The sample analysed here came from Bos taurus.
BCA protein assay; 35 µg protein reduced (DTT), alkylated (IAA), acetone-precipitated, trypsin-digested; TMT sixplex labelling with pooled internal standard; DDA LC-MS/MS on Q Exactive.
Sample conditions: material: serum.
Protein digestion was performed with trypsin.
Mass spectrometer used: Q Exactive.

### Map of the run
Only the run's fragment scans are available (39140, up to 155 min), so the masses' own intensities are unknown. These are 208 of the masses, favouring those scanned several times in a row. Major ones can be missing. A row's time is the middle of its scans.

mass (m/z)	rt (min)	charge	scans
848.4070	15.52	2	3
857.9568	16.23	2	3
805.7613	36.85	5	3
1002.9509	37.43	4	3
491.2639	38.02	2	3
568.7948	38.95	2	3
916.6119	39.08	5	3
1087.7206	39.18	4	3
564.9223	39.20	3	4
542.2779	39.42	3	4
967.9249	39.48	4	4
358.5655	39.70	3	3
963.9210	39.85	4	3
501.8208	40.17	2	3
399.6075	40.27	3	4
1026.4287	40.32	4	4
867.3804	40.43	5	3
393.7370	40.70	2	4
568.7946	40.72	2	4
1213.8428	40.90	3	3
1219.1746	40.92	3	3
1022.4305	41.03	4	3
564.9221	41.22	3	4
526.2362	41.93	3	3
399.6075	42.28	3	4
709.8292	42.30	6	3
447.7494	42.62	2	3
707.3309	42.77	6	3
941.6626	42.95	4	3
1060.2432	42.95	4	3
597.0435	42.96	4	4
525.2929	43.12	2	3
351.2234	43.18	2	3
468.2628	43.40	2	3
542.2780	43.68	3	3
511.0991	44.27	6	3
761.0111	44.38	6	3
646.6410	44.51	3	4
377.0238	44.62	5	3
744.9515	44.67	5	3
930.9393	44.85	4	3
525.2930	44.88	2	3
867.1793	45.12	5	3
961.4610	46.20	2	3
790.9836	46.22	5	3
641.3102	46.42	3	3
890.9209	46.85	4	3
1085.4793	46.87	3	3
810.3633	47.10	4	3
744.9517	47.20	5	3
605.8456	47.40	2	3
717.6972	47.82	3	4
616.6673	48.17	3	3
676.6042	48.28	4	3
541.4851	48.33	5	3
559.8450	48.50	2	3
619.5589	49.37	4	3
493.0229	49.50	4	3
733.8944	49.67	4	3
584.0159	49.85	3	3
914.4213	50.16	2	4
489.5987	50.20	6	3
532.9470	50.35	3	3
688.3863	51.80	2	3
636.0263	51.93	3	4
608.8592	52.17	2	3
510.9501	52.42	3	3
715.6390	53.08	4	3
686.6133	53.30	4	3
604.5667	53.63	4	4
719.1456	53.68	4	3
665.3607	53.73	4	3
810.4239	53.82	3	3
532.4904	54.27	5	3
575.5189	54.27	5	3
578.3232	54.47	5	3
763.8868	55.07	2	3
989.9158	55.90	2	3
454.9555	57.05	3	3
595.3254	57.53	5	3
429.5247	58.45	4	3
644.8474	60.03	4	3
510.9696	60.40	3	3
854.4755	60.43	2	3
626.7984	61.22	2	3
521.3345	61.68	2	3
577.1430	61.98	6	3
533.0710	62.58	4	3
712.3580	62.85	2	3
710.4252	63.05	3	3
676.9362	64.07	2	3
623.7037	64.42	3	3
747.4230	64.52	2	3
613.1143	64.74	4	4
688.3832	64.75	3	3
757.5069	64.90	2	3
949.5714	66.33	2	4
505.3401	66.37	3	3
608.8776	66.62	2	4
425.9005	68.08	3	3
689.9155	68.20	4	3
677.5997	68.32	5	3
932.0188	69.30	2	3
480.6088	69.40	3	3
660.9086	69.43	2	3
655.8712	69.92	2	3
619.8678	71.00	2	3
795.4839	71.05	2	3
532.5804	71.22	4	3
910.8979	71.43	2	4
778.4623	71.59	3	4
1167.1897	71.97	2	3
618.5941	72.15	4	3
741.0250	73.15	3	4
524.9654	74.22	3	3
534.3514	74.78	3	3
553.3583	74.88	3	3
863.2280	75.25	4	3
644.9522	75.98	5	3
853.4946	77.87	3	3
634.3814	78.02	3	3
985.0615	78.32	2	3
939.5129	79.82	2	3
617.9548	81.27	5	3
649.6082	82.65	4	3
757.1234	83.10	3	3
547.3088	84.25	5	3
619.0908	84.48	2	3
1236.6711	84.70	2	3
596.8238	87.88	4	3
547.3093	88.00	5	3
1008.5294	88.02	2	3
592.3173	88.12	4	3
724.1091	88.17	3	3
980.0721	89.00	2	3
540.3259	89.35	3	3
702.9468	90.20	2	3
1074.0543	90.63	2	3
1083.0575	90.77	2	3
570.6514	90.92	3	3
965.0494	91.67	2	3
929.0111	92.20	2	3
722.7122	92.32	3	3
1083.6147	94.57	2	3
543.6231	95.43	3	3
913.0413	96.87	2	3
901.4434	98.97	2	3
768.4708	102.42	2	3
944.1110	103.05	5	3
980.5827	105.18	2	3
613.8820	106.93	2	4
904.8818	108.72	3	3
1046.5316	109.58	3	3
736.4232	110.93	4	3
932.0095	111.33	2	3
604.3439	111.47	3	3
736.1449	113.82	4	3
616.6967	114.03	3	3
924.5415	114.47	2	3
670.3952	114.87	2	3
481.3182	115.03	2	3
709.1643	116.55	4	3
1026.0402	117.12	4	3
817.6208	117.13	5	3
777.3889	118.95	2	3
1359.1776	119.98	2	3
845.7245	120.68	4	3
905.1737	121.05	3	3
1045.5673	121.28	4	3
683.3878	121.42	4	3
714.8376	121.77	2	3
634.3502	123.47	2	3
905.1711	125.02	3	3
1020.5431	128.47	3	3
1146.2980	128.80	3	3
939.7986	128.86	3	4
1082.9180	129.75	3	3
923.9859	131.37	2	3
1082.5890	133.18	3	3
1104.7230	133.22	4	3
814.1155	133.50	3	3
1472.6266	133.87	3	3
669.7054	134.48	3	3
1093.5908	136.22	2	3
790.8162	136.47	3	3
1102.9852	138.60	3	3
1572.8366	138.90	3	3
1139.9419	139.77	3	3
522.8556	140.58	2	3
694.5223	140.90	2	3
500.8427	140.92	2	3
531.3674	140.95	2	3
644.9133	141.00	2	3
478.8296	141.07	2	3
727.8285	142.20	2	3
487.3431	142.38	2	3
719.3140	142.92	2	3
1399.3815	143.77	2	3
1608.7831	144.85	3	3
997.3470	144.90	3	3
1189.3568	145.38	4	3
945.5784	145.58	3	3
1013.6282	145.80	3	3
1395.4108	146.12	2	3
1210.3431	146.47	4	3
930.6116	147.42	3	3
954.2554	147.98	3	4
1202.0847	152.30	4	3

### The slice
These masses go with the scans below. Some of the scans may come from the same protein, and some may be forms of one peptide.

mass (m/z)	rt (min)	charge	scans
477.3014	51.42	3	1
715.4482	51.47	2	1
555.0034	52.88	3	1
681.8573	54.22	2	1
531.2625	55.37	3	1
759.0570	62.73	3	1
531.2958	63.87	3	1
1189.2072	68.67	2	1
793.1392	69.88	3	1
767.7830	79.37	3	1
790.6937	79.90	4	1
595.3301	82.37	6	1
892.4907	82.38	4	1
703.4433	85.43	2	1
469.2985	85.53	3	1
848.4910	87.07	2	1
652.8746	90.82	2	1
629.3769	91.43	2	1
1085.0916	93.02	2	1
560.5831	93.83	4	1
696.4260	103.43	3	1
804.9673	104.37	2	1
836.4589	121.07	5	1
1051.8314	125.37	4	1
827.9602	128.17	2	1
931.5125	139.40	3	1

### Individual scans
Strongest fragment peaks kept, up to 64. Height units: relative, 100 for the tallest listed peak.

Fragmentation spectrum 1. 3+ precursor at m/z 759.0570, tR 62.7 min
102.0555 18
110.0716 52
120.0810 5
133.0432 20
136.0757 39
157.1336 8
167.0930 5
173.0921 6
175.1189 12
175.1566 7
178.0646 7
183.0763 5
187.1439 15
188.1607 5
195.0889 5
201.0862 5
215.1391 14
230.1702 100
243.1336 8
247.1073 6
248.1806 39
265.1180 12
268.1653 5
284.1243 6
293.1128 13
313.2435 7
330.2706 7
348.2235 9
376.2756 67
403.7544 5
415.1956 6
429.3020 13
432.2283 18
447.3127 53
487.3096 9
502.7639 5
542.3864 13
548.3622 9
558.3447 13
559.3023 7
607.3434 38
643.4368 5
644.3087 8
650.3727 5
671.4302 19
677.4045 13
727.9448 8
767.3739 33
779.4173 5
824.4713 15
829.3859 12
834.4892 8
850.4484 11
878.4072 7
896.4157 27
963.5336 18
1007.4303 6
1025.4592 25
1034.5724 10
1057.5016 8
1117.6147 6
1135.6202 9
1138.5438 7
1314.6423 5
Annotated peaks: 376.28 = y1; 447.31 = y2; 548.36 = y3; 677.40 = y4; 824.47 = y5; 432.23 = b2; 644.31 = b4; 829.39 = b6; 1057.50 = b8; 1314.64 = b11; 429.30 = y2-H2O; 102.06 = immonium E; 110.07 = immonium H; 120.08 = immonium F; 230.17 = cleaved tag
Sequence: (+229.16)-SDPDQGVEVTGHFETAK(+229.16) (99%)
Protein: Inter-alpha-trypsin inhibitor heavy chain H4 (ITIH4, Q3T052)

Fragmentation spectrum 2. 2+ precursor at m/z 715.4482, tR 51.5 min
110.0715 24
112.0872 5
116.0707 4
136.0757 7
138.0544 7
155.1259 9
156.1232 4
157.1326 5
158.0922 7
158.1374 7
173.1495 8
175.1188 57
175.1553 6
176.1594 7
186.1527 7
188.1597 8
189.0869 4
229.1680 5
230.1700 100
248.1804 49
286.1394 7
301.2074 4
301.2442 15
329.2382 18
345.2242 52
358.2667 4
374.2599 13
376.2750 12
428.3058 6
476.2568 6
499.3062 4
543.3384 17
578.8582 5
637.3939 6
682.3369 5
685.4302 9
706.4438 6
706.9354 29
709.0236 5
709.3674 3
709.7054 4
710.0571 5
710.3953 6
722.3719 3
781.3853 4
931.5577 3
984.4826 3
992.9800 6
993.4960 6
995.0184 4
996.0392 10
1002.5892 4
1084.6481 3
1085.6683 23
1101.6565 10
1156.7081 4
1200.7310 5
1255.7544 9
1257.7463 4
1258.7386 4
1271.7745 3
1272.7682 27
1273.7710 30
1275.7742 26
Annotated peaks: 175.12 = y1; 345.22 = y3; 1002.59 = y7; 1101.66 = y8; 329.24 = b1; 428.31 = b2; 1085.67 = b6; 543.34 = b6^2; 1156.71 = b7; 578.86 = b7^2; 158.09 = y1-NH3; 301.24 = a1; 706.44 = p-H2O^2; 706.94 = p-NH3^2; 286.14 = int. DAV; 112.09 = immonium R-NH3; 230.17 = cleaved tag
Sequence: (+229.16)-VVNK(+229.16)ADAVR (98%)
Protein: Inter-alpha-trypsin inhibitor heavy chain H4 (ITIH4, Q3T052)

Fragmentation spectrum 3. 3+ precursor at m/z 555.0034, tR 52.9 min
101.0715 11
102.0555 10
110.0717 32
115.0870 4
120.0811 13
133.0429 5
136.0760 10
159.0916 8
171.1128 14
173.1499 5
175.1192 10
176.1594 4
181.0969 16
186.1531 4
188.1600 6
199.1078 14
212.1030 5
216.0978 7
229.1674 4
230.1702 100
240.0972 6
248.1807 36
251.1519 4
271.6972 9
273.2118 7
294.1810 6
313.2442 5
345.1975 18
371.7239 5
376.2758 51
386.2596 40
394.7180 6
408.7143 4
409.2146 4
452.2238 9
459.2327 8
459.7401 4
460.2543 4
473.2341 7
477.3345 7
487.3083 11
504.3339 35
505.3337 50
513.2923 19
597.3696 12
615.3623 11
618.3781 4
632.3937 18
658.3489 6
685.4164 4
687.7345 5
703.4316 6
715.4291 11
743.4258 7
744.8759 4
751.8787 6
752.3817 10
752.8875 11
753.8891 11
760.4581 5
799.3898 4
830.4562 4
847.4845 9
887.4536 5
Annotated peaks: 376.28 = y1; 504.33 = y2; 632.39 = y3; 760.46 = y4; 847.48 = y5; 505.33 = b2; 703.43 = b4; 487.31 = y2-NH3; 615.36 = y3-NH3; 743.43 = y4-NH3; 830.46 = y5-NH3; 477.33 = a2; 101.07 = immonium Q; 120.08 = immonium F; 230.17 = cleaved tag
Sequence: FK(+229.16)PTLSQQQK(+229.16) (99%)
Protein: Inter-alpha-trypsin inhibitor heavy chain H4 (ITIH4, Q3T052)

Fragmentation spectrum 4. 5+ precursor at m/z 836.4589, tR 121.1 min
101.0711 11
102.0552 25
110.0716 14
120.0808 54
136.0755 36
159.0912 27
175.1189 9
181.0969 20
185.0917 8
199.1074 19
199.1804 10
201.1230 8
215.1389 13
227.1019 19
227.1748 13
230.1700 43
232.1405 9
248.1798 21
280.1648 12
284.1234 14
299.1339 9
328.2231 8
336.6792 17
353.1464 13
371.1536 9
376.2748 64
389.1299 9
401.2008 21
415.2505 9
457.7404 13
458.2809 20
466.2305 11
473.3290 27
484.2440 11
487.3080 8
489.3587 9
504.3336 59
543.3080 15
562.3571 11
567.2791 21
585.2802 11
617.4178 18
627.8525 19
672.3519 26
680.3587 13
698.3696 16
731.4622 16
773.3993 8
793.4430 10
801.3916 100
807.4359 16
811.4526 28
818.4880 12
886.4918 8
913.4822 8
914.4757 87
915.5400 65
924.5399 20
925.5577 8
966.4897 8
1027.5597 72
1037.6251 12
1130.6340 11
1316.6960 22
Annotated peaks: 376.27 = y1; 504.33 = y2; 617.42 = y3; 731.46 = y4; 818.49 = y5; 915.54 = y6; 1130.63 = y8; 1316.70 = y10; 807.44 = y13^2; 415.25 = b2; 543.31 = b3; 672.35 = b4; 801.39 = b5; 914.48 = b6; 1027.56 = b7; 487.31 = y2-NH3; 773.40 = a5; 181.10 = int. PT-H2O; 185.09 = int. PS; 199.11 = int. PT; 199.18 = int. LL-CO; 201.12 = int. SI; 215.14 = int. IT; 227.10 = int. PE; 227.17 = int. LL; 284.12 = int. PEG; 299.13 = int. NPS; 328.22 = int. ITL; 371.15 = int. PEGS; 389.13 = int. TDGD; 101.07 = immonium Q; 102.06 = immonium E; 230.17 = cleaved tag
Sequence: (+229.16)-ANQEELLPEGSITLIILLTDGDPTVGETNPSNIQK(+229.16) (90%)
Protein: a variant or close relative of Inter-alpha-trypsin inhibitor heavy chain H4 (ITIH4, Q3T052)

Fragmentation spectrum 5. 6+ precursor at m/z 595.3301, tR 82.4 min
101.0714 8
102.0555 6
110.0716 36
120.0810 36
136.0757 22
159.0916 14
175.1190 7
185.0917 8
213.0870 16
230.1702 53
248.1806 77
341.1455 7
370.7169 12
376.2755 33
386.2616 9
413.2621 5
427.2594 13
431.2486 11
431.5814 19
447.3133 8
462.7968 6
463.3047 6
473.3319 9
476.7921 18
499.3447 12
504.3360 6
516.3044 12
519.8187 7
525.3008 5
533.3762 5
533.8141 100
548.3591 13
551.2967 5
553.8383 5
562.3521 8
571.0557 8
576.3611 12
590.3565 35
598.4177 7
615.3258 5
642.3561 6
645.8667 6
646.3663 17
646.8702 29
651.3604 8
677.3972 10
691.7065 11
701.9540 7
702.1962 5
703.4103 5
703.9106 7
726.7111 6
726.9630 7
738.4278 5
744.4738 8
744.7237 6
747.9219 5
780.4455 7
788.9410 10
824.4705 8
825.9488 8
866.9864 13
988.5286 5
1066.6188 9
Annotated peaks: 175.12 = y1; 370.72 = b4^2; 427.26 = b5^2; 476.79 = b6^2; 1066.62 = b7; 533.81 = b7^2; 590.36 = b8^2; 747.92 = b11^2; 525.30 = b7-NH3^2; 341.15 = int. PDQ; 101.07 = immonium Q; 102.06 = immonium E; 110.07 = immonium H; 120.08 = immonium F; 230.17 = cleaved tag
Sequence: (+229.16)-RPQELVNLLSDPDQGVEVTGHFETAK(+229.16)AR picked at isotope +2 (65%)
Protein: Inter-alpha-trypsin inhibitor heavy chain H4 (ITIH4, Q3T052), if the peptide is right

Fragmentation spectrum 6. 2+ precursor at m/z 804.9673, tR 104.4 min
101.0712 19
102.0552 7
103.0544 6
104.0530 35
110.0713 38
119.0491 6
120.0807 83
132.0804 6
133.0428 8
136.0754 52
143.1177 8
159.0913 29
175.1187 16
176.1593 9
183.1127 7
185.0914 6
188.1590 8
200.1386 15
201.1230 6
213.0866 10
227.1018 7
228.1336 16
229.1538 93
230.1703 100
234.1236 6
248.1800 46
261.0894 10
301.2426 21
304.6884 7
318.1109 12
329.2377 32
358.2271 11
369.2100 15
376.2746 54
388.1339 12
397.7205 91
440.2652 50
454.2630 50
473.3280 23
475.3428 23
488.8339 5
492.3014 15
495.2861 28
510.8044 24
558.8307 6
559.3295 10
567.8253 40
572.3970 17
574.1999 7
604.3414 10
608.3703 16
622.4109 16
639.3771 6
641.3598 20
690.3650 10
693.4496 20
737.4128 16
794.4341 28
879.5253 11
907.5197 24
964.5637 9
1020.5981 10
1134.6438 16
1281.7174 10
Annotated peaks: 229.15 = y2; 358.23 = b1; 495.29 = b2; 608.37 = b3; 737.41 = b4; 794.43 = b5; 907.52 = b6; 454.26 = b6^2; 1020.60 = b7; 510.80 = b7^2; 1134.64 = b8; 567.83 = b8^2; 1281.72 = b9; 641.36 = b9^2; 879.53 = a6; 101.07 = immonium Q; 102.06 = immonium E; 110.07 = immonium H; 120.08 = immonium F; 230.17 = cleaved tag
Sequence: (+229.16)-QHLEGILNFVPL (99%)
Protein: Complement C2 (C2, Q3SYW2)

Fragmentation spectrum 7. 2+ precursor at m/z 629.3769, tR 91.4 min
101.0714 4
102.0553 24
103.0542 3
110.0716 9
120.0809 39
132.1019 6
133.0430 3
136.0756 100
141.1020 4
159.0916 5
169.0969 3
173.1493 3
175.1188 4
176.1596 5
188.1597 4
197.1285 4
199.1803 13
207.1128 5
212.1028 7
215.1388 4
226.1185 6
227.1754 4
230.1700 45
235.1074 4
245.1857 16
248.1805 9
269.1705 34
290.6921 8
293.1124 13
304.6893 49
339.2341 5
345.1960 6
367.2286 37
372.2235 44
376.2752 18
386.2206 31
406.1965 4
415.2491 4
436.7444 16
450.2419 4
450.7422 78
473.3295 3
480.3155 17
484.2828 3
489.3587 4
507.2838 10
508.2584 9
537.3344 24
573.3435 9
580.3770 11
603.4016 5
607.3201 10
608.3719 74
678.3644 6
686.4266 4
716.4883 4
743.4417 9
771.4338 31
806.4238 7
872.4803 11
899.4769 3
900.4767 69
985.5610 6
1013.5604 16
Annotated peaks: 132.10 = y1; 245.19 = y2; 367.23 = b1; 480.32 = b2; 537.33 = b3; 608.37 = b4; 304.69 = b4^2; 771.43 = b5; 386.22 = b5^2; 900.48 = b6; 450.74 = b6^2; 1013.56 = b7; 507.28 = b7^2; 227.18 = y2-H2O; 339.23 = a1; 580.38 = a4; 743.44 = a5; 872.48 = a6; 985.56 = a7; 207.11 = int. AY-CO; 235.11 = int. AY; 293.11 = int. YE; 406.20 = int. YEL; 102.06 = immonium E; 110.07 = immonium H; 136.08 = immonium Y; 230.17 = cleaved tag
Sequence: (+229.16)-HLGAYELLL (99%)
Protein: Inter-alpha-trypsin inhibitor heavy chain H4 (ITIH4, Q3T052)

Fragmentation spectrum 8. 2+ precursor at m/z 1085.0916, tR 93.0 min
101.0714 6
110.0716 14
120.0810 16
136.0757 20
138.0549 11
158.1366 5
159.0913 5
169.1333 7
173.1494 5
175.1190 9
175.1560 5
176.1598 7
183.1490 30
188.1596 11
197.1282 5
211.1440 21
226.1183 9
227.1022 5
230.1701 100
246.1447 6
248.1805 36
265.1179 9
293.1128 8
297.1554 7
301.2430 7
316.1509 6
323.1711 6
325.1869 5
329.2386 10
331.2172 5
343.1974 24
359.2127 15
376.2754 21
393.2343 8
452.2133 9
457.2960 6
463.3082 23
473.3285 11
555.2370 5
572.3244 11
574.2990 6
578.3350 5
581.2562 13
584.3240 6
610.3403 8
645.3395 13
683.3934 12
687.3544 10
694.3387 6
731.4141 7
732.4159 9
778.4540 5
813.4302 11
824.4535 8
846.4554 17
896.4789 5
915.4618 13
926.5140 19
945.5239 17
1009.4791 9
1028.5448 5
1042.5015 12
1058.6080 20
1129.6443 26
Annotated peaks: 376.28 = y1; 463.31 = y2; 578.34 = y3; 778.45 = y5; 329.24 = b1; 457.30 = b2; 572.32 = b3; 687.35 = b4; 915.46 = b6; 1028.54 = b7; 301.24 = a1; 101.07 = immonium Q; 136.08 = immonium Y; 230.17 = cleaved tag
Sequence: (+229.16)-VQN(+0.98)DIDIYSLTVDSK(+229.16) (98%)
Protein: Inter-alpha-trypsin inhibitor heavy chain H4 (ITIH4, Q3T052)

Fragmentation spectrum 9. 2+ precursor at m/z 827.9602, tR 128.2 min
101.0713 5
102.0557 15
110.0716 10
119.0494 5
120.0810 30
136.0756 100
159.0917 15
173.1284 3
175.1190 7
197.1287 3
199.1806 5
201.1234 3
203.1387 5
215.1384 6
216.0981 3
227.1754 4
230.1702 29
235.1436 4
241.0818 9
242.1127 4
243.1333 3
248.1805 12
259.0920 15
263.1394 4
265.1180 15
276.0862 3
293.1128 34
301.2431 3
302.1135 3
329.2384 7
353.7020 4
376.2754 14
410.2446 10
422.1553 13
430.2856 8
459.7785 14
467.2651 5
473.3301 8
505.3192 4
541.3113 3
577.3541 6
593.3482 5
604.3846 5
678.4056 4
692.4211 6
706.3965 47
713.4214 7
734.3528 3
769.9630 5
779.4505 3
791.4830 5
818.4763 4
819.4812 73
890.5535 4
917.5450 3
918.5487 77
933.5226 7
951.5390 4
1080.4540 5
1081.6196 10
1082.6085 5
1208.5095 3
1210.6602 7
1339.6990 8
Annotated peaks: 203.14 = y2; 329.24 = b1; 430.29 = b2; 577.35 = b3; 706.40 = b4; 819.48 = b5; 918.55 = b6; 1081.62 = b7; 1210.66 = b8; 1339.70 = b9; 301.24 = a1; 678.41 = a4; 791.48 = a5; 890.55 = a6; 199.18 = int. LL-CO; 215.14 = int. EL-CO; 227.18 = int. LL; 235.14 = int. VY-CO; 241.08 = int. EE-H2O; 243.13 = int. EL; 259.09 = int. EE; 263.14 = int. VY; 265.12 = int. YE-CO; 293.11 = int. YE; 422.16 = int. YEE; 102.06 = immonium E; 120.08 = immonium F; 136.08 = immonium Y; 230.17 = cleaved tag
Sequence: (+229.16)-VTFELVYEELLA (99%)
Protein: Inter-alpha-trypsin inhibitor heavy chain H4 (ITIH4, Q3T052)

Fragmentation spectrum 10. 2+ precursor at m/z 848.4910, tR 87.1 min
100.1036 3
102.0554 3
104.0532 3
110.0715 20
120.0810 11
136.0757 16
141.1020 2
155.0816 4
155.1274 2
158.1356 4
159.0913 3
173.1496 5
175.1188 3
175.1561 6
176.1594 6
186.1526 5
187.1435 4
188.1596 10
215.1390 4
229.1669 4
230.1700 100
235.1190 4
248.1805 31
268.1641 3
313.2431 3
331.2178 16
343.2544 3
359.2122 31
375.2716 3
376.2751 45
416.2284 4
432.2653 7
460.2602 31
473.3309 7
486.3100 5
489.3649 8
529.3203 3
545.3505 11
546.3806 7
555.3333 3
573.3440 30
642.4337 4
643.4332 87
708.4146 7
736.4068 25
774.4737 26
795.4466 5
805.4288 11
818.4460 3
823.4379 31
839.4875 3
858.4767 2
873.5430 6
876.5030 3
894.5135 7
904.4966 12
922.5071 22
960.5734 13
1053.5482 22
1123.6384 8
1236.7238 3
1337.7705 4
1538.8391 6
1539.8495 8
Annotated peaks: 376.28 = y1; 546.38 = y3; 643.43 = y4; 774.47 = y5; 873.54 = y6; 960.57 = y7; 1123.64 = y8; 1236.72 = y9; 1337.77 = y10; 359.21 = b1; 460.26 = b2; 573.34 = b3; 736.41 = b4; 823.44 = b5; 922.51 = b6; 1053.55 = b7; 555.33 = b3-H2O; 805.43 = b5-H2O; 904.50 = b6-H2O; 331.22 = a1; 432.27 = a2; 545.35 = a3; 708.41 = a4; 795.45 = a5; 894.51 = a6; 839.49 = p-H2O^2; 155.08 = int. PG; 187.14 = int. TL-CO; 215.14 = int. TL; 268.16 = int. PGL; 102.06 = immonium E; 104.05 = immonium M; 136.08 = immonium Y; 230.17 = cleaved tag
Sequence: (+229.16)-ETLYSVMPGLK(+229.16) (99%)
Protein: Inter-alpha-trypsin inhibitor heavy chain H4 (ITIH4, Q3T052)

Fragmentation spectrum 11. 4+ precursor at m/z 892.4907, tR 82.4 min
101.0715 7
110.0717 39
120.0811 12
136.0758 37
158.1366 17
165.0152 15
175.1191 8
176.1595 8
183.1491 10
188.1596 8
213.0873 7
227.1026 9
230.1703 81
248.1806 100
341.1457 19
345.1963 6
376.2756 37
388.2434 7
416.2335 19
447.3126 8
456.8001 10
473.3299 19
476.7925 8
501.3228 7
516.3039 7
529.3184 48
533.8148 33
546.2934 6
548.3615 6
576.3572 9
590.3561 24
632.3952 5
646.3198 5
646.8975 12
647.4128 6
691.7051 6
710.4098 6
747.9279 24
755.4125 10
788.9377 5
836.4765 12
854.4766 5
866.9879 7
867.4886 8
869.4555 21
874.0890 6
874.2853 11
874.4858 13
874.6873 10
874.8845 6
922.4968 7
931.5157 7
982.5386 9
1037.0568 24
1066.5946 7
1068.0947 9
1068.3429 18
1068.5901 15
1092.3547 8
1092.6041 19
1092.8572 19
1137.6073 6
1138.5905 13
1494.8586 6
Annotated peaks: 175.12 = y1; 476.79 = b6^2; 533.81 = b7^2; 590.36 = b8^2; 646.90 = b9^2; 1494.86 = b11; 747.93 = b11^2; 836.48 = b5-NH3; 101.07 = immonium Q; 110.07 = immonium H; 120.08 = immonium F; 230.17 = cleaved tag
Sequence: (+229.16)-RPQELVNLLSDPDQGVEVTGHFETAK(+229.16)AR picked at isotope +2 (60%)
Protein: Inter-alpha-trypsin inhibitor heavy chain H4 (ITIH4, Q3T052), if the peptide is right

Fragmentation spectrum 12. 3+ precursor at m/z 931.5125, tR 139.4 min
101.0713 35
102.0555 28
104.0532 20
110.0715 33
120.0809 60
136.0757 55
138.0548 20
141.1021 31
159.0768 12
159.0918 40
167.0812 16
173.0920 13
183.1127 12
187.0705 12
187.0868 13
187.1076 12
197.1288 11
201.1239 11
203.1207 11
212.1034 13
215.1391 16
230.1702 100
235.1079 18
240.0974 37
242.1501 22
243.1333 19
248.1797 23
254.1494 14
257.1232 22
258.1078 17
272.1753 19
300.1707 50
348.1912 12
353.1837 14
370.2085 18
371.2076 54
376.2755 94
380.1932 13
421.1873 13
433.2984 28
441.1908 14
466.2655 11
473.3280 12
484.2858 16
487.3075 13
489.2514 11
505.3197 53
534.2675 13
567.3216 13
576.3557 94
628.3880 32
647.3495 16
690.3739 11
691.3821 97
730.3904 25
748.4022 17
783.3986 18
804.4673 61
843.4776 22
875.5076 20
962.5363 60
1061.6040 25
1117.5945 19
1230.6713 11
Annotated peaks: 376.28 = y1; 505.32 = y2; 576.36 = y3; 691.38 = y4; 804.47 = y5; 875.51 = y6; 962.54 = y7; 1061.60 = y8; 300.17 = b2; 371.21 = b3; 534.27 = b4; 647.35 = b5; 748.40 = b6; 1117.59 = b9; 487.31 = y2-H2O; 730.39 = b6-H2O; 843.48 = b7-H2O; 272.18 = a2; 159.08 = int. SA; 187.07 = int. DA; 187.11 = int. VS; 197.13 = int. LT-H2O; 215.14 = int. LT; 235.11 = int. AY; 240.10 = int. EQ-H2O; 242.15 = int. IQ; 243.13 = int. LE; 257.12 = int. QQ; 258.11 = int. EQ; 348.19 = int. AYL; 370.21 = int. IQQ; 421.19 = int. WAY; 101.07 = immonium Q; 102.06 = immonium E; 104.05 = immonium M; 136.08 = immonium Y; 159.09 = immonium W; 230.17 = cleaved tag
Sequence: LWAYLTIQQLLEQMVSALDAEK(+229.16) (99%)
Protein: Inter-alpha-trypsin inhibitor heavy chain H4 (ITIH4, Q3T052)

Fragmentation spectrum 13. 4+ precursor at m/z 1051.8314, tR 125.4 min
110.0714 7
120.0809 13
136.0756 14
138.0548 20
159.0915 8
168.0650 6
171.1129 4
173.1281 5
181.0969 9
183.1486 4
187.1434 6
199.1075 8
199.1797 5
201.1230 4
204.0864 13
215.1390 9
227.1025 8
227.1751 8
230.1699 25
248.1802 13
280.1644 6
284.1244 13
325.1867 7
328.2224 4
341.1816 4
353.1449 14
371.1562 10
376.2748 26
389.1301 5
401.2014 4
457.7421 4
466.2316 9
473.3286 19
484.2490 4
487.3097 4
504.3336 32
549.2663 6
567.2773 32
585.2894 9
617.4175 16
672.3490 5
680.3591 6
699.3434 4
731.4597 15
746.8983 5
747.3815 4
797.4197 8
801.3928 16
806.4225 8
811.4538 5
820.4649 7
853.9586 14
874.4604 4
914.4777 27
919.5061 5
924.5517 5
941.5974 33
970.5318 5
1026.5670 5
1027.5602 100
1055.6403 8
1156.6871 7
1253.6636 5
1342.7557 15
Annotated peaks: 376.27 = y1; 504.33 = y2; 617.42 = y3; 731.46 = y4; 941.60 = y6; 1055.64 = y7; 1156.69 = y8; 1342.76 = y10; 820.46 = y13^2; 672.35 = b4; 801.39 = b5; 914.48 = b6; 1027.56 = b7; 1253.66 = b9; 487.31 = y2-NH3; 811.45 = y13-H2O^2; 171.11 = int. PT-CO; 173.13 = int. SI-CO; 181.10 = int. PT-H2O; 187.14 = int. IT-CO; 199.11 = int. PT; 199.18 = int. LL-CO; 201.12 = int. SI; 215.14 = int. IT; 227.10 = int. PE; 227.18 = int. LL; 284.12 = int. PEG; 325.19 = int. NPL; 328.22 = int. ITL; 371.16 = int. PEGS; 389.13 = int. TDGD; 585.29 = int. PEGSIT; 230.17 = cleaved tag
Sequence: (+229.16)-ANQEELLPEGSITLIILLTDGDPTVGETNPLNIQK(+229.16) (90%)
Protein: Inter-alpha-trypsin inhibitor heavy chain H4 (ITIH4, Q3T052)

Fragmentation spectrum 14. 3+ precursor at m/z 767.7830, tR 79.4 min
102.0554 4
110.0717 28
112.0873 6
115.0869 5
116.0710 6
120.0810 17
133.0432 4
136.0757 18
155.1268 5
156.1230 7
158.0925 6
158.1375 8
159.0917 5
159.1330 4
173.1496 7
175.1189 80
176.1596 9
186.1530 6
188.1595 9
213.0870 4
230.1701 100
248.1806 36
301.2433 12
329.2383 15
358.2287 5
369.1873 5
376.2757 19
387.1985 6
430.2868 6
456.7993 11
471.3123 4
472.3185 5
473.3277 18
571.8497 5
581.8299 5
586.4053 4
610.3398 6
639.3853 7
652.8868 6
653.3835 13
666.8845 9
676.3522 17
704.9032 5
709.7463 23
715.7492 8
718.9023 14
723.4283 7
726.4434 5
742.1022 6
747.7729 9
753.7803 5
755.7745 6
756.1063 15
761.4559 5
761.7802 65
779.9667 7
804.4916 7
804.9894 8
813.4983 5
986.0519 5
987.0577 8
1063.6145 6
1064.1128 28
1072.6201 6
Annotated peaks: 175.12 = y1; 387.20 = y3; 813.50 = y12^2; 987.06 = y15^2; 329.24 = b1; 430.29 = b2; 676.35 = b4; 581.83 = b6^2; 610.34 = b7^2; 666.88 = b8^2; 723.43 = b9^2; 779.97 = b10^2; 1064.11 = b15^2; 158.09 = y1-NH3; 369.19 = y3-H2O; 804.49 = y12-H2O^2; 804.99 = y12-NH3^2; 301.24 = a1; 761.78 = p-H2O^3; 102.06 = immonium E; 112.09 = immonium R-NH3; 230.17 = cleaved tag
Sequence: (+229.16)-VTMDK(+229.16)EGLLLLSRPDR (99%)
Protein: Inter-alpha-trypsin inhibitor heavy chain H4 (ITIH4, Q3T052)

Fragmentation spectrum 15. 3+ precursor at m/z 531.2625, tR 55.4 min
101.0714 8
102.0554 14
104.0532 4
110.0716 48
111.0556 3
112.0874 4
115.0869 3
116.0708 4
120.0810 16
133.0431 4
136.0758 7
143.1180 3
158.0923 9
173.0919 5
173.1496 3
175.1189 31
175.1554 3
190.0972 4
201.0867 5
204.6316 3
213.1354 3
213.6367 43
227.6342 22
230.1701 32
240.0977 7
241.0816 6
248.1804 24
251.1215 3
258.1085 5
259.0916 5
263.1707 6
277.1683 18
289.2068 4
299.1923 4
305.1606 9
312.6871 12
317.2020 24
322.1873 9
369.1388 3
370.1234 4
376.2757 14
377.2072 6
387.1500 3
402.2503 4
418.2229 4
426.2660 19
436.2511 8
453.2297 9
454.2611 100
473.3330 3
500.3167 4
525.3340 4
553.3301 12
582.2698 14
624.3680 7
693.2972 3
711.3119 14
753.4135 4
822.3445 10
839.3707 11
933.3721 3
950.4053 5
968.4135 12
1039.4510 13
Annotated peaks: 175.12 = y1; 322.19 = y2; 453.23 = y3; 582.27 = y4; 711.31 = y5; 839.37 = y6; 968.41 = y7; 1039.45 = y8; 317.20 = b1; 454.26 = b2; 227.63 = b2^2; 553.33 = b3; 277.17 = b3^2; 624.37 = b4; 312.69 = b4^2; 753.41 = b5; 377.21 = b5^2; 158.09 = y1-NH3; 305.16 = y2-NH3; 693.30 = y5-H2O; 822.34 = y6-NH3; 950.41 = y7-H2O; 436.25 = b2-H2O; 289.21 = a1; 426.27 = a2; 525.33 = a3; 173.09 = int. AE-CO; 201.09 = int. AE; 240.10 = int. EQ-H2O; 241.08 = int. EE-H2O; 258.11 = int. EQ; 259.09 = int. EE; 369.14 = int. EQE-H2O; 387.15 = int. EQE; 101.07 = immonium Q; 102.06 = immonium E; 104.05 = immonium M; 110.07 = immonium H; 112.09 = immonium R-NH3; 120.08 = immonium F; 230.17 = cleaved tag
Sequence: (+229.16)-SHVAEQEEMFR (99%)
Protein: Inter-alpha-trypsin inhibitor heavy chain H4 (ITIH4, Q3T052)

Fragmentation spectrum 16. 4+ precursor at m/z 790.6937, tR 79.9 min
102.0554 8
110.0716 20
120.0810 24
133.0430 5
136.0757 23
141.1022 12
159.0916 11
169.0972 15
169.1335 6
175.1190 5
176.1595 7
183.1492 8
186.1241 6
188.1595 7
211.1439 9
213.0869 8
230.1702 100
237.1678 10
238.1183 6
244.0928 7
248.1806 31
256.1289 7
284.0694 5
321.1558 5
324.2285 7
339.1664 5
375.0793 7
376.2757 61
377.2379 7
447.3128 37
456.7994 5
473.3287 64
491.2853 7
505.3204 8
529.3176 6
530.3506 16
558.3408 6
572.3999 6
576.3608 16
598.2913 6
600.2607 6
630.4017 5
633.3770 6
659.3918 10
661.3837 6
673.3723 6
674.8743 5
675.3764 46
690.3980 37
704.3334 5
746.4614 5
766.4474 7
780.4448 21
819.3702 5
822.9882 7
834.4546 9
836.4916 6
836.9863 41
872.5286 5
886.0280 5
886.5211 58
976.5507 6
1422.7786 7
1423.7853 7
Annotated peaks: 376.28 = y1; 447.31 = y2; 576.36 = y3; 690.40 = y4; 675.38 = b8^2; 780.44 = b10^2; 836.99 = b11^2; 886.52 = b12^2; 558.34 = y3-H2O; 673.37 = y4-NH3; 238.12 = int. PAS-H2O; 256.13 = int. PAS; 324.23 = int. PLL; 600.26 = int. PASTEN; 102.06 = immonium E; 159.09 = immonium W; 230.17 = cleaved tag
Sequence: (+229.16)-SSEATTWK(+229.16)PLLVPASTENVNEAK(+229.16) (90%)
Protein: Inter-alpha-trypsin inhibitor heavy chain H4 (ITIH4, Q3T052)

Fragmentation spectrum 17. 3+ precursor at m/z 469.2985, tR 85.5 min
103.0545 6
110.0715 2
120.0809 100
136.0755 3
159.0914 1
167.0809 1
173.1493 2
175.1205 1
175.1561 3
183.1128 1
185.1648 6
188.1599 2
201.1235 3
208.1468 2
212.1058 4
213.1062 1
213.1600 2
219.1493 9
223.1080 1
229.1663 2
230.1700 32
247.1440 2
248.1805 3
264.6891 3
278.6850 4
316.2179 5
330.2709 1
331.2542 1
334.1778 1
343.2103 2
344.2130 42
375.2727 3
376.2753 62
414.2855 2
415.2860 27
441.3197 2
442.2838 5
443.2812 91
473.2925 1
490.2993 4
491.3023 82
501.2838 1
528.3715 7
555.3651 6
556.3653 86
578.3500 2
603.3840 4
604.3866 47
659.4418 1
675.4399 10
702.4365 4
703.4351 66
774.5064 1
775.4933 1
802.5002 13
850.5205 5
Annotated peaks: 376.28 = y1; 491.30 = y2; 604.39 = y3; 850.52 = y5; 344.21 = b1; 443.28 = b2; 556.37 = b3; 703.44 = b4; 802.50 = b5; 473.29 = y2-H2O; 316.22 = a1; 415.29 = a2; 528.37 = a3; 675.44 = a4; 774.51 = a5; 185.16 = int. VI-CO; 213.16 = int. VI; 219.15 = int. FV-CO; 247.14 = int. FV; 120.08 = immonium F; 230.17 = cleaved tag
Sequence: (+229.16)-NVIFVIDK(+229.16) (99%)
Protein: Inter-alpha-trypsin inhibitor heavy chain H4 (ITIH4, Q3T052)

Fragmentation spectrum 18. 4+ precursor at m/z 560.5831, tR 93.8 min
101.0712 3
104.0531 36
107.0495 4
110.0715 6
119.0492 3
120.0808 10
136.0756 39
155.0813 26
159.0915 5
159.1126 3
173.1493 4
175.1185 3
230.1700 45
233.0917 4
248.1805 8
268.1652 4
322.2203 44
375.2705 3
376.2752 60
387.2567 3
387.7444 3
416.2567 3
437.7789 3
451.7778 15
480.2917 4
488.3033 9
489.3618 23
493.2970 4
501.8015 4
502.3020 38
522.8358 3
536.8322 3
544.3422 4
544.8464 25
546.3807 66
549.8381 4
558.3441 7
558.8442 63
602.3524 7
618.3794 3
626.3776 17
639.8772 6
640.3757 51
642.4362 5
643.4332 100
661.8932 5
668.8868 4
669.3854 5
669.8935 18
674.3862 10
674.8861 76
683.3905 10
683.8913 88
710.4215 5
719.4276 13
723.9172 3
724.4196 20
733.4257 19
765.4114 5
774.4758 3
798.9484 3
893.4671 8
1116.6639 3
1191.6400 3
Compared with scan 10, the neutral mass is about 543.34 Da heavier. Shared peaks include scan 10's y1, y3, y4 and y5.
Annotated peaks: 376.28 = y1; 489.36 = y2; 546.38 = y3; 643.43 = y4; 322.22 = y4^2; 774.48 = y5; 387.74 = y5^2; 669.39 = y10^2; 387.26 = b2^2; 451.78 = b3^2; 502.30 = b4^2; 558.84 = b5^2; 640.38 = b6^2; 683.89 = b7^2; 733.43 = b8^2; 798.95 = b9^2; 493.30 = b4-H2O^2; 549.84 = b5-H2O^2; 674.89 = b7-H2O^2; 724.42 = b8-H2O^2; 155.08 = int. PG; 268.17 = int. PGL; 104.05 = immonium M; 136.08 = immonium Y; 159.09 = immonium W; 230.17 = cleaved tag
Sequence: (+229.16)-WK(+229.16)ETLYSVMPGLK(+229.16) (99%)
Protein: Inter-alpha-trypsin inhibitor heavy chain H4 (ITIH4, Q3T052)

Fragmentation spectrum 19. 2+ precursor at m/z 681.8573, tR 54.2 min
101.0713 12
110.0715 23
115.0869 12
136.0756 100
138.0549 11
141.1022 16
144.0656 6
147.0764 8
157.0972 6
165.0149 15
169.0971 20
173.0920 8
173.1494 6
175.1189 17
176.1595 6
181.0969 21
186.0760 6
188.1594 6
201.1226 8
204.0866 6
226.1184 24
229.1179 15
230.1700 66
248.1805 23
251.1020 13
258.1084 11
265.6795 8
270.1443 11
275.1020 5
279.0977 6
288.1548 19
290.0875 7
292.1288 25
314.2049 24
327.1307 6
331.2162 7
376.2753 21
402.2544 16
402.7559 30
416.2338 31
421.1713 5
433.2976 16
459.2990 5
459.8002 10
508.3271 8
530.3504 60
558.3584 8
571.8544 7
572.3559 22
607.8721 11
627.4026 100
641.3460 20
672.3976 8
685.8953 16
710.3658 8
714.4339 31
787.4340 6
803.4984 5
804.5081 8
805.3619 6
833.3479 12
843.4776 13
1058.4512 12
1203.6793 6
Annotated peaks: 376.28 = y1; 433.30 = y2; 530.35 = y3; 627.40 = y4; 714.43 = y5; 843.48 = y6; 229.12 = b2; 201.12 = a2; 421.17 = int. YQE; 101.07 = immonium Q; 136.08 = immonium Y; 230.17 = cleaved tag
Sequence: LDYQESPPGK(+229.16) (99%)
Protein: Inter-alpha-trypsin inhibitor heavy chain H4 (ITIH4, Q3T052)

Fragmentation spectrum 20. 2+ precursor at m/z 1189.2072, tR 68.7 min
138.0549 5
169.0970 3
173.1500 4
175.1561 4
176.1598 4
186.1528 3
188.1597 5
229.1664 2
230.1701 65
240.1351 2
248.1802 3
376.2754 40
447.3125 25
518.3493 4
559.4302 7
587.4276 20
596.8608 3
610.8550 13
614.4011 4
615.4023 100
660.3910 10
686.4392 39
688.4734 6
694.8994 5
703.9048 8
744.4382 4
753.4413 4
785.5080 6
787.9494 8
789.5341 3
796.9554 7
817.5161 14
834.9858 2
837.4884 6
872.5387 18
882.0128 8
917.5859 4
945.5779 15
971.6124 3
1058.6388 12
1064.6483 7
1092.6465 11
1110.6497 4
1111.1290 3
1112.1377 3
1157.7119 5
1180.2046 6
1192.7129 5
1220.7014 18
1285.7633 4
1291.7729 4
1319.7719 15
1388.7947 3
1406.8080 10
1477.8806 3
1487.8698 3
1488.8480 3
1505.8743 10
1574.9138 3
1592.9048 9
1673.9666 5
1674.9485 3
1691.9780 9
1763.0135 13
Annotated peaks: 376.28 = y1; 447.31 = y2; 518.35 = y3; 615.40 = y4; 686.44 = y5; 785.51 = y6; 872.54 = y7; 971.61 = y8; 1058.64 = y9; 1157.71 = y10; 1285.76 = y11; 587.43 = b1; 688.47 = b2; 817.52 = b3; 945.58 = b4; 1092.65 = b5; 1220.70 = b6; 1319.77 = b7; 1406.81 = b8; 703.90 = b8^2; 1505.87 = b9; 753.44 = b9^2; 1592.90 = b10; 796.96 = b10^2; 1691.98 = b11; 1763.01 = b12; 882.01 = b12^2; 1388.79 = b8-H2O; 694.90 = b8-H2O^2; 1487.87 = b9-H2O; 1488.85 = b9-NH3; 744.44 = b9-H2O^2; 787.95 = b10-H2O^2; 1673.97 = b11-H2O; 1674.95 = b11-NH3; 837.49 = b11-H2O^2; 559.43 = a1; 917.59 = a4; 1064.65 = a5; 1192.71 = a6; 1291.77 = a7; 1477.88 = a9; 1180.20 = p-H2O^2; 169.10 = int. AP; 240.14 = int. APA; 230.17 = cleaved tag
Sequence: (+229.16)-K(+229.16)TEQFQVSVSVAPAAK(+229.16) (99%)
Protein: Inter-alpha-trypsin inhibitor heavy chain H4 (ITIH4, Q3T052)

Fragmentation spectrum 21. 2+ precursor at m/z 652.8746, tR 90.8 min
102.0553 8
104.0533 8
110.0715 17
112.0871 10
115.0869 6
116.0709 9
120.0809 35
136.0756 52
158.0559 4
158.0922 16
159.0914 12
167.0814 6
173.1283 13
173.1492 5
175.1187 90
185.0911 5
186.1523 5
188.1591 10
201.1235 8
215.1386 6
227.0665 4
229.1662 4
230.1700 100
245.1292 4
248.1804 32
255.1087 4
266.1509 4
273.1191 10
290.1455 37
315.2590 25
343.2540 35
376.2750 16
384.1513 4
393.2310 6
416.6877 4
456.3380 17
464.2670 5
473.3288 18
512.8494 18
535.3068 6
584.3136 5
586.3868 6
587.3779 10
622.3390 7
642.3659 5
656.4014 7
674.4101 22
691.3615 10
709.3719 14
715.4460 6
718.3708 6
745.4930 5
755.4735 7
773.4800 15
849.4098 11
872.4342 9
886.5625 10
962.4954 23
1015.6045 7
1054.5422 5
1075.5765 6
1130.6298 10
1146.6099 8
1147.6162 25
Annotated peaks: 175.12 = y1; 290.15 = y2; 718.37 = y6; 849.41 = y7; 962.50 = y8; 343.25 = b1; 456.34 = b2; 587.38 = b3; 674.41 = b4; 773.48 = b5; 886.56 = b6; 1015.60 = b7; 1130.63 = b8; 158.09 = y1-NH3; 273.12 = y2-NH3; 656.40 = b4-H2O; 755.47 = b5-H2O; 315.26 = a1; 102.06 = immonium E; 104.05 = immonium M; 112.09 = immonium R-NH3; 230.17 = cleaved tag
Sequence: (+229.16)-IIMSVLEDR (99%)
Protein: Complement C2 (C2, Q3SYW2)

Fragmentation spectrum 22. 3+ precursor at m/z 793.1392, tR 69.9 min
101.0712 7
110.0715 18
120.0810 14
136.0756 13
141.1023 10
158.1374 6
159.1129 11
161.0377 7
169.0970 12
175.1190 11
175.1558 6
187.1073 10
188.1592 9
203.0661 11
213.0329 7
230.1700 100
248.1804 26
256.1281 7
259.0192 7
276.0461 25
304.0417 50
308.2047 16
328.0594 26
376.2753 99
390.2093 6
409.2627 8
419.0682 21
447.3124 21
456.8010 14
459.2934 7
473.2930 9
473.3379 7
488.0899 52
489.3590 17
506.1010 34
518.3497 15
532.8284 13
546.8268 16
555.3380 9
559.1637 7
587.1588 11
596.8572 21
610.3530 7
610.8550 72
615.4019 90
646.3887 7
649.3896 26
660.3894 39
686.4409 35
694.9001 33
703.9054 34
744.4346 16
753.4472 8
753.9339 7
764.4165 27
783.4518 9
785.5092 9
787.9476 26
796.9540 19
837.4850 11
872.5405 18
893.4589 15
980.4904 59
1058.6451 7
Same neutral mass as scan 20, at another charge. The peaks in common include scan 20's y1, y2, y3, y4, y5, y6, y7 and y9.
Annotated peaks: 376.28 = y1; 447.31 = y2; 518.35 = y3; 615.40 = y4; 308.20 = y4^2; 686.44 = y5; 785.51 = y6; 872.54 = y7; 1058.65 = y9; 409.26 = b3^2; 473.29 = b4^2; 546.83 = b5^2; 610.86 = b6^2; 660.39 = b7^2; 703.91 = b8^2; 753.45 = b9^2; 796.95 = b10^2; 694.90 = b8-H2O^2; 744.43 = b9-H2O^2; 787.95 = b10-H2O^2; 837.49 = b11-H2O^2; 141.10 = int. AP-CO; 159.11 = int. VS-CO; 169.10 = int. AP; 187.11 = int. VS; 101.07 = immonium Q; 120.08 = immonium F; 230.17 = cleaved tag
Sequence: (+229.16)-K(+229.16)TEQFQVSVSVAPAAK(+229.16) (99%)
Protein: Inter-alpha-trypsin inhibitor heavy chain H4 (ITIH4, Q3T052)

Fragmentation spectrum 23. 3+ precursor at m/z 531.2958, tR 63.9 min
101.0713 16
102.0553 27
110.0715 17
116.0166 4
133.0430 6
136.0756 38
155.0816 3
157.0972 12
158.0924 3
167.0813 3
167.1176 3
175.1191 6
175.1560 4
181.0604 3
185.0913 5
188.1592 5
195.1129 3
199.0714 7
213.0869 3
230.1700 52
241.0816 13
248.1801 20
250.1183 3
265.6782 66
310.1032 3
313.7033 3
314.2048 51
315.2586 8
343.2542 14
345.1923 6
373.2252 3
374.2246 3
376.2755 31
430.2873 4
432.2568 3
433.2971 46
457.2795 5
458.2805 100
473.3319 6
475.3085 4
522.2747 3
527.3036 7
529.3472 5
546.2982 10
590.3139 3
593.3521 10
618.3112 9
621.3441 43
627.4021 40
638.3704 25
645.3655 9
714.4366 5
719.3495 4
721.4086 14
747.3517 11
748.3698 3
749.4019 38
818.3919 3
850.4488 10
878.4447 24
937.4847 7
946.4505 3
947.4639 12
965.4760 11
Against scan 19, the neutral mass is about 229.17 Da heavier. Recurring here: that scan's y1, y2, y4 and y5. Shifted by that mass: that scan's b2 to 458.28.
Annotated peaks: 376.28 = y1; 433.30 = y2; 265.68 = y3^2; 627.40 = y4; 314.20 = y4^2; 714.44 = y5; 343.25 = b1; 458.28 = b2; 621.34 = b3; 749.40 = b4; 878.44 = b5; 965.48 = b6; 947.46 = b6-H2O; 315.26 = a1; 430.29 = a2; 593.35 = a3; 721.41 = a4; 850.45 = a5; 937.48 = a6; 155.08 = int. PG; 157.10 = int. SP-CO; 167.08 = int. SP-H2O; 167.12 = int. PP-CO; 185.09 = int. SP; 195.11 = int. PP; 101.07 = immonium Q; 102.06 = immonium E; 136.08 = immonium Y; 230.17 = cleaved tag
Sequence: (+229.16)-LDYQESPPGK(+229.16) (99%)
Protein: Inter-alpha-trypsin inhibitor heavy chain H4 (ITIH4, Q3T052)

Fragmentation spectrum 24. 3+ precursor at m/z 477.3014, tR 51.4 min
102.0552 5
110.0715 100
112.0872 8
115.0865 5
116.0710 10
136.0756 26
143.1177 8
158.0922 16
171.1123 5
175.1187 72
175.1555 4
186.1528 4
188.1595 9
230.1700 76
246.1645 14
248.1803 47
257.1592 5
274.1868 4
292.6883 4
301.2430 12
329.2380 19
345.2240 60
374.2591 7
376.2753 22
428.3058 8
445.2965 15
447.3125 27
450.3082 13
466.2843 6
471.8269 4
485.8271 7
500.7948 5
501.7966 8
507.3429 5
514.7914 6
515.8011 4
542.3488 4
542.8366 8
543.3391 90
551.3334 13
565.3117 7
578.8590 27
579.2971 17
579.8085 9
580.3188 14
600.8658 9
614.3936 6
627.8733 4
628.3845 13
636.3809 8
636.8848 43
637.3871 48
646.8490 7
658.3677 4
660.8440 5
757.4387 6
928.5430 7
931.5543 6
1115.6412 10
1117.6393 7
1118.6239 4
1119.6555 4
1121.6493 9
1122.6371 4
The same neutral mass as scan 2, in a different charge state and at about the same time. The peaks in common include that scan's b1, b2, b6^2, b7^2, y1 and y3.
Annotated peaks: 175.12 = y1; 274.19 = y2; 345.22 = y3; 501.80 = y7^2; 551.33 = y8^2; 329.24 = b1; 428.31 = b2; 542.35 = b3; 450.31 = b4^2; 485.83 = b5^2; 543.34 = b6^2; 578.86 = b7^2; 628.38 = b8^2; 158.09 = y1-NH3; 257.16 = y2-NH3; 301.24 = a1; 658.37 = int. NK(+229.16)AD; 112.09 = immonium R-NH3; 230.17 = cleaved tag
Sequence: (+229.16)-VVNK(+229.16)ADAVR (99%)
Protein: Inter-alpha-trypsin inhibitor heavy chain H4 (ITIH4, Q3T052)

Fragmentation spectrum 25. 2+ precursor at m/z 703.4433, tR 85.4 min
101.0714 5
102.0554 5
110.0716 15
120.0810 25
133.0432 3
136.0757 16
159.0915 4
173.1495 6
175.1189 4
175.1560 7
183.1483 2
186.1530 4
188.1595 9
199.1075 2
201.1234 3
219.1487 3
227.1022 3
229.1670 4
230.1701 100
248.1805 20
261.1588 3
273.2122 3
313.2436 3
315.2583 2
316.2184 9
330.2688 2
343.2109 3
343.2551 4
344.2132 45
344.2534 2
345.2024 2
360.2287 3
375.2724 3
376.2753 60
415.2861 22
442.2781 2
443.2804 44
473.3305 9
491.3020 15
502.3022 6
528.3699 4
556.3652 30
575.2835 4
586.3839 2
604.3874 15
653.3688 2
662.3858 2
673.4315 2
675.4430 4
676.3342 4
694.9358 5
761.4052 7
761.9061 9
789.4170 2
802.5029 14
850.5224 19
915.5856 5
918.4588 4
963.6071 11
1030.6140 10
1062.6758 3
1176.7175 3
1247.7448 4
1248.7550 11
Same neutral mass as scan 17, in a different charge state and at about the same time. The peaks in common include that scan's b1, b2, b3, b5, y1, y2, y3 and y5.
Annotated peaks: 376.28 = y1; 491.30 = y2; 604.39 = y3; 850.52 = y5; 963.61 = y6; 1062.68 = y7; 344.21 = b1; 443.28 = b2; 556.37 = b3; 802.50 = b5; 915.59 = b6; 1030.61 = b7; 316.22 = a1; 415.29 = a2; 528.37 = a3; 694.94 = p-NH3^2; 261.16 = int. IF; 360.23 = int. VIF; 120.08 = immonium F; 230.17 = cleaved tag
Sequence: (+229.16)-NVIFVIDK(+229.16) (99%)
Protein: Inter-alpha-trypsin inhibitor heavy chain H4 (ITIH4, Q3T052)

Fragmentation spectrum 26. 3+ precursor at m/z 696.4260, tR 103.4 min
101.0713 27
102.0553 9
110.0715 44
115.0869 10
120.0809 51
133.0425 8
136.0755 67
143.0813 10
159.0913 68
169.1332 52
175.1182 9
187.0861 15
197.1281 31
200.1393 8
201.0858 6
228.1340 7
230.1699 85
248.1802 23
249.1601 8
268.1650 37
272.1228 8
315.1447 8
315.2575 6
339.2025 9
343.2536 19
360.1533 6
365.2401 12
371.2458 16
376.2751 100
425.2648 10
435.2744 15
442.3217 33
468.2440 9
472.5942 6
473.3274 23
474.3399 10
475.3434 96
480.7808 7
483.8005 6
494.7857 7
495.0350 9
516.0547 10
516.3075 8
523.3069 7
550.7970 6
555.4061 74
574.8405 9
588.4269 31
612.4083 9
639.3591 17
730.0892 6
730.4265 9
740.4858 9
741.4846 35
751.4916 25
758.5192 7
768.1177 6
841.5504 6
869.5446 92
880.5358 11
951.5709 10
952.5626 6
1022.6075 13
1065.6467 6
Annotated peaks: 376.28 = y1; 475.34 = y2; 588.43 = y3; 751.49 = y4; 880.54 = y5; 951.57 = y6; 1022.61 = y7; 343.25 = b1; 442.32 = b2; 555.41 = b3; 741.48 = b4; 869.54 = b5; 315.26 = a1; 841.55 = a5; 115.09 = int. AA-CO; 143.08 = int. AA; 169.13 = int. PV-CO; 197.13 = int. PV; 201.09 = int. AE; 268.17 = int. PVA; 272.12 = int. AAE; 315.14 = int. WQ; 339.20 = int. PVAA; 468.24 = int. PVAAE; 101.07 = immonium Q; 102.06 = immonium E; 136.08 = immonium Y; 159.09 = immonium W; 230.17 = cleaved tag
Sequence: (+229.16)-IVLWQPVAAEYIVK(+229.16) (99%)
Protein: Carboxypeptidase B2 (CPB2, Q2KIG3)

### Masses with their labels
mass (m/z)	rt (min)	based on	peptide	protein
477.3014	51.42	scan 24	(+229.16)-VVNK(+229.16)ADAVR	ITIH4
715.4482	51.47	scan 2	(+229.16)-VVNK(+229.16)ADAVR	ITIH4
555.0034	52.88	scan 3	FK(+229.16)PTLSQQQK(+229.16)	ITIH4
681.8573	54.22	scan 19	LDYQESPPGK(+229.16)	ITIH4
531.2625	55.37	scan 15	(+229.16)-SHVAEQEEMFR	ITIH4
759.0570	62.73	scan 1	(+229.16)-SDPDQGVEVTGHFETAK(+229.16)	ITIH4
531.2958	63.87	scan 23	(+229.16)-LDYQESPPGK(+229.16)	ITIH4
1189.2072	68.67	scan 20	(+229.16)-K(+229.16)TEQFQVSVSVAPAAK(+229.16)	ITIH4
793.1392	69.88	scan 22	(+229.16)-K(+229.16)TEQFQVSVSVAPAAK(+229.16)	ITIH4
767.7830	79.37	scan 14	(+229.16)-VTMDK(+229.16)EGLLLLSRPDR	ITIH4
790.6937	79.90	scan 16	(+229.16)-SSEATTWK(+229.16)PLLVPASTENVNEAK(+229.16)	ITIH4
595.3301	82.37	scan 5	(+229.16)-RPQELVNLLSDPDQGVEVTGHFETAK(+229.16)AR picked at isotope +2 (uncertain)	ITIH4, if the peptide is right
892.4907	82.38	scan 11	(+229.16)-RPQELVNLLSDPDQGVEVTGHFETAK(+229.16)AR picked at isotope +2 (uncertain)	ITIH4, if the peptide is right
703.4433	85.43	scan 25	(+229.16)-NVIFVIDK(+229.16)	ITIH4
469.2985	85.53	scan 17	(+229.16)-NVIFVIDK(+229.16)	ITIH4
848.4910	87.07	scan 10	(+229.16)-ETLYSVMPGLK(+229.16)	ITIH4
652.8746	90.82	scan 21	(+229.16)-IIMSVLEDR	C2
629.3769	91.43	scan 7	(+229.16)-HLGAYELLL	ITIH4
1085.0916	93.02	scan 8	(+229.16)-VQN(+0.98)DIDIYSLTVDSK(+229.16)	ITIH4
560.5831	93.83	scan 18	(+229.16)-WK(+229.16)ETLYSVMPGLK(+229.16)	ITIH4
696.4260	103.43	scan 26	(+229.16)-IVLWQPVAAEYIVK(+229.16)	CPB2
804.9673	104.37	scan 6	(+229.16)-QHLEGILNFVPL	C2
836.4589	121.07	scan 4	(+229.16)-ANQEELLPEGSITLIILLTDGDPTVGETNPSNIQK(+229.16)	a variant or close relative of ITIH4
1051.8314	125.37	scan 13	(+229.16)-ANQEELLPEGSITLIILLTDGDPTVGETNPLNIQK(+229.16)	ITIH4
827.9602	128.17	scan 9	(+229.16)-VTFELVYEELLA	ITIH4
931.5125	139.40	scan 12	LWAYLTIQQLLEQMVSALDAEK(+229.16)	ITIH4

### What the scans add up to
- Scans 1, 2, 3, 4, 7, 8, 9, 10, 12, 13, 14, 15, 16, 17, 18, 19, 20, 22, 23, 24 and 25: 17 peptides of Inter-alpha-trypsin inhibitor heavy chain H4 (ITIH4, Q3T052) or of its close relatives. Scans 5 and 11 may belong here too.
- Scans 6 and 21: 2 peptides of Complement C2 (C2, Q3SYW2). These scans cover residues 305-313 and 739-750 of its 750 residues.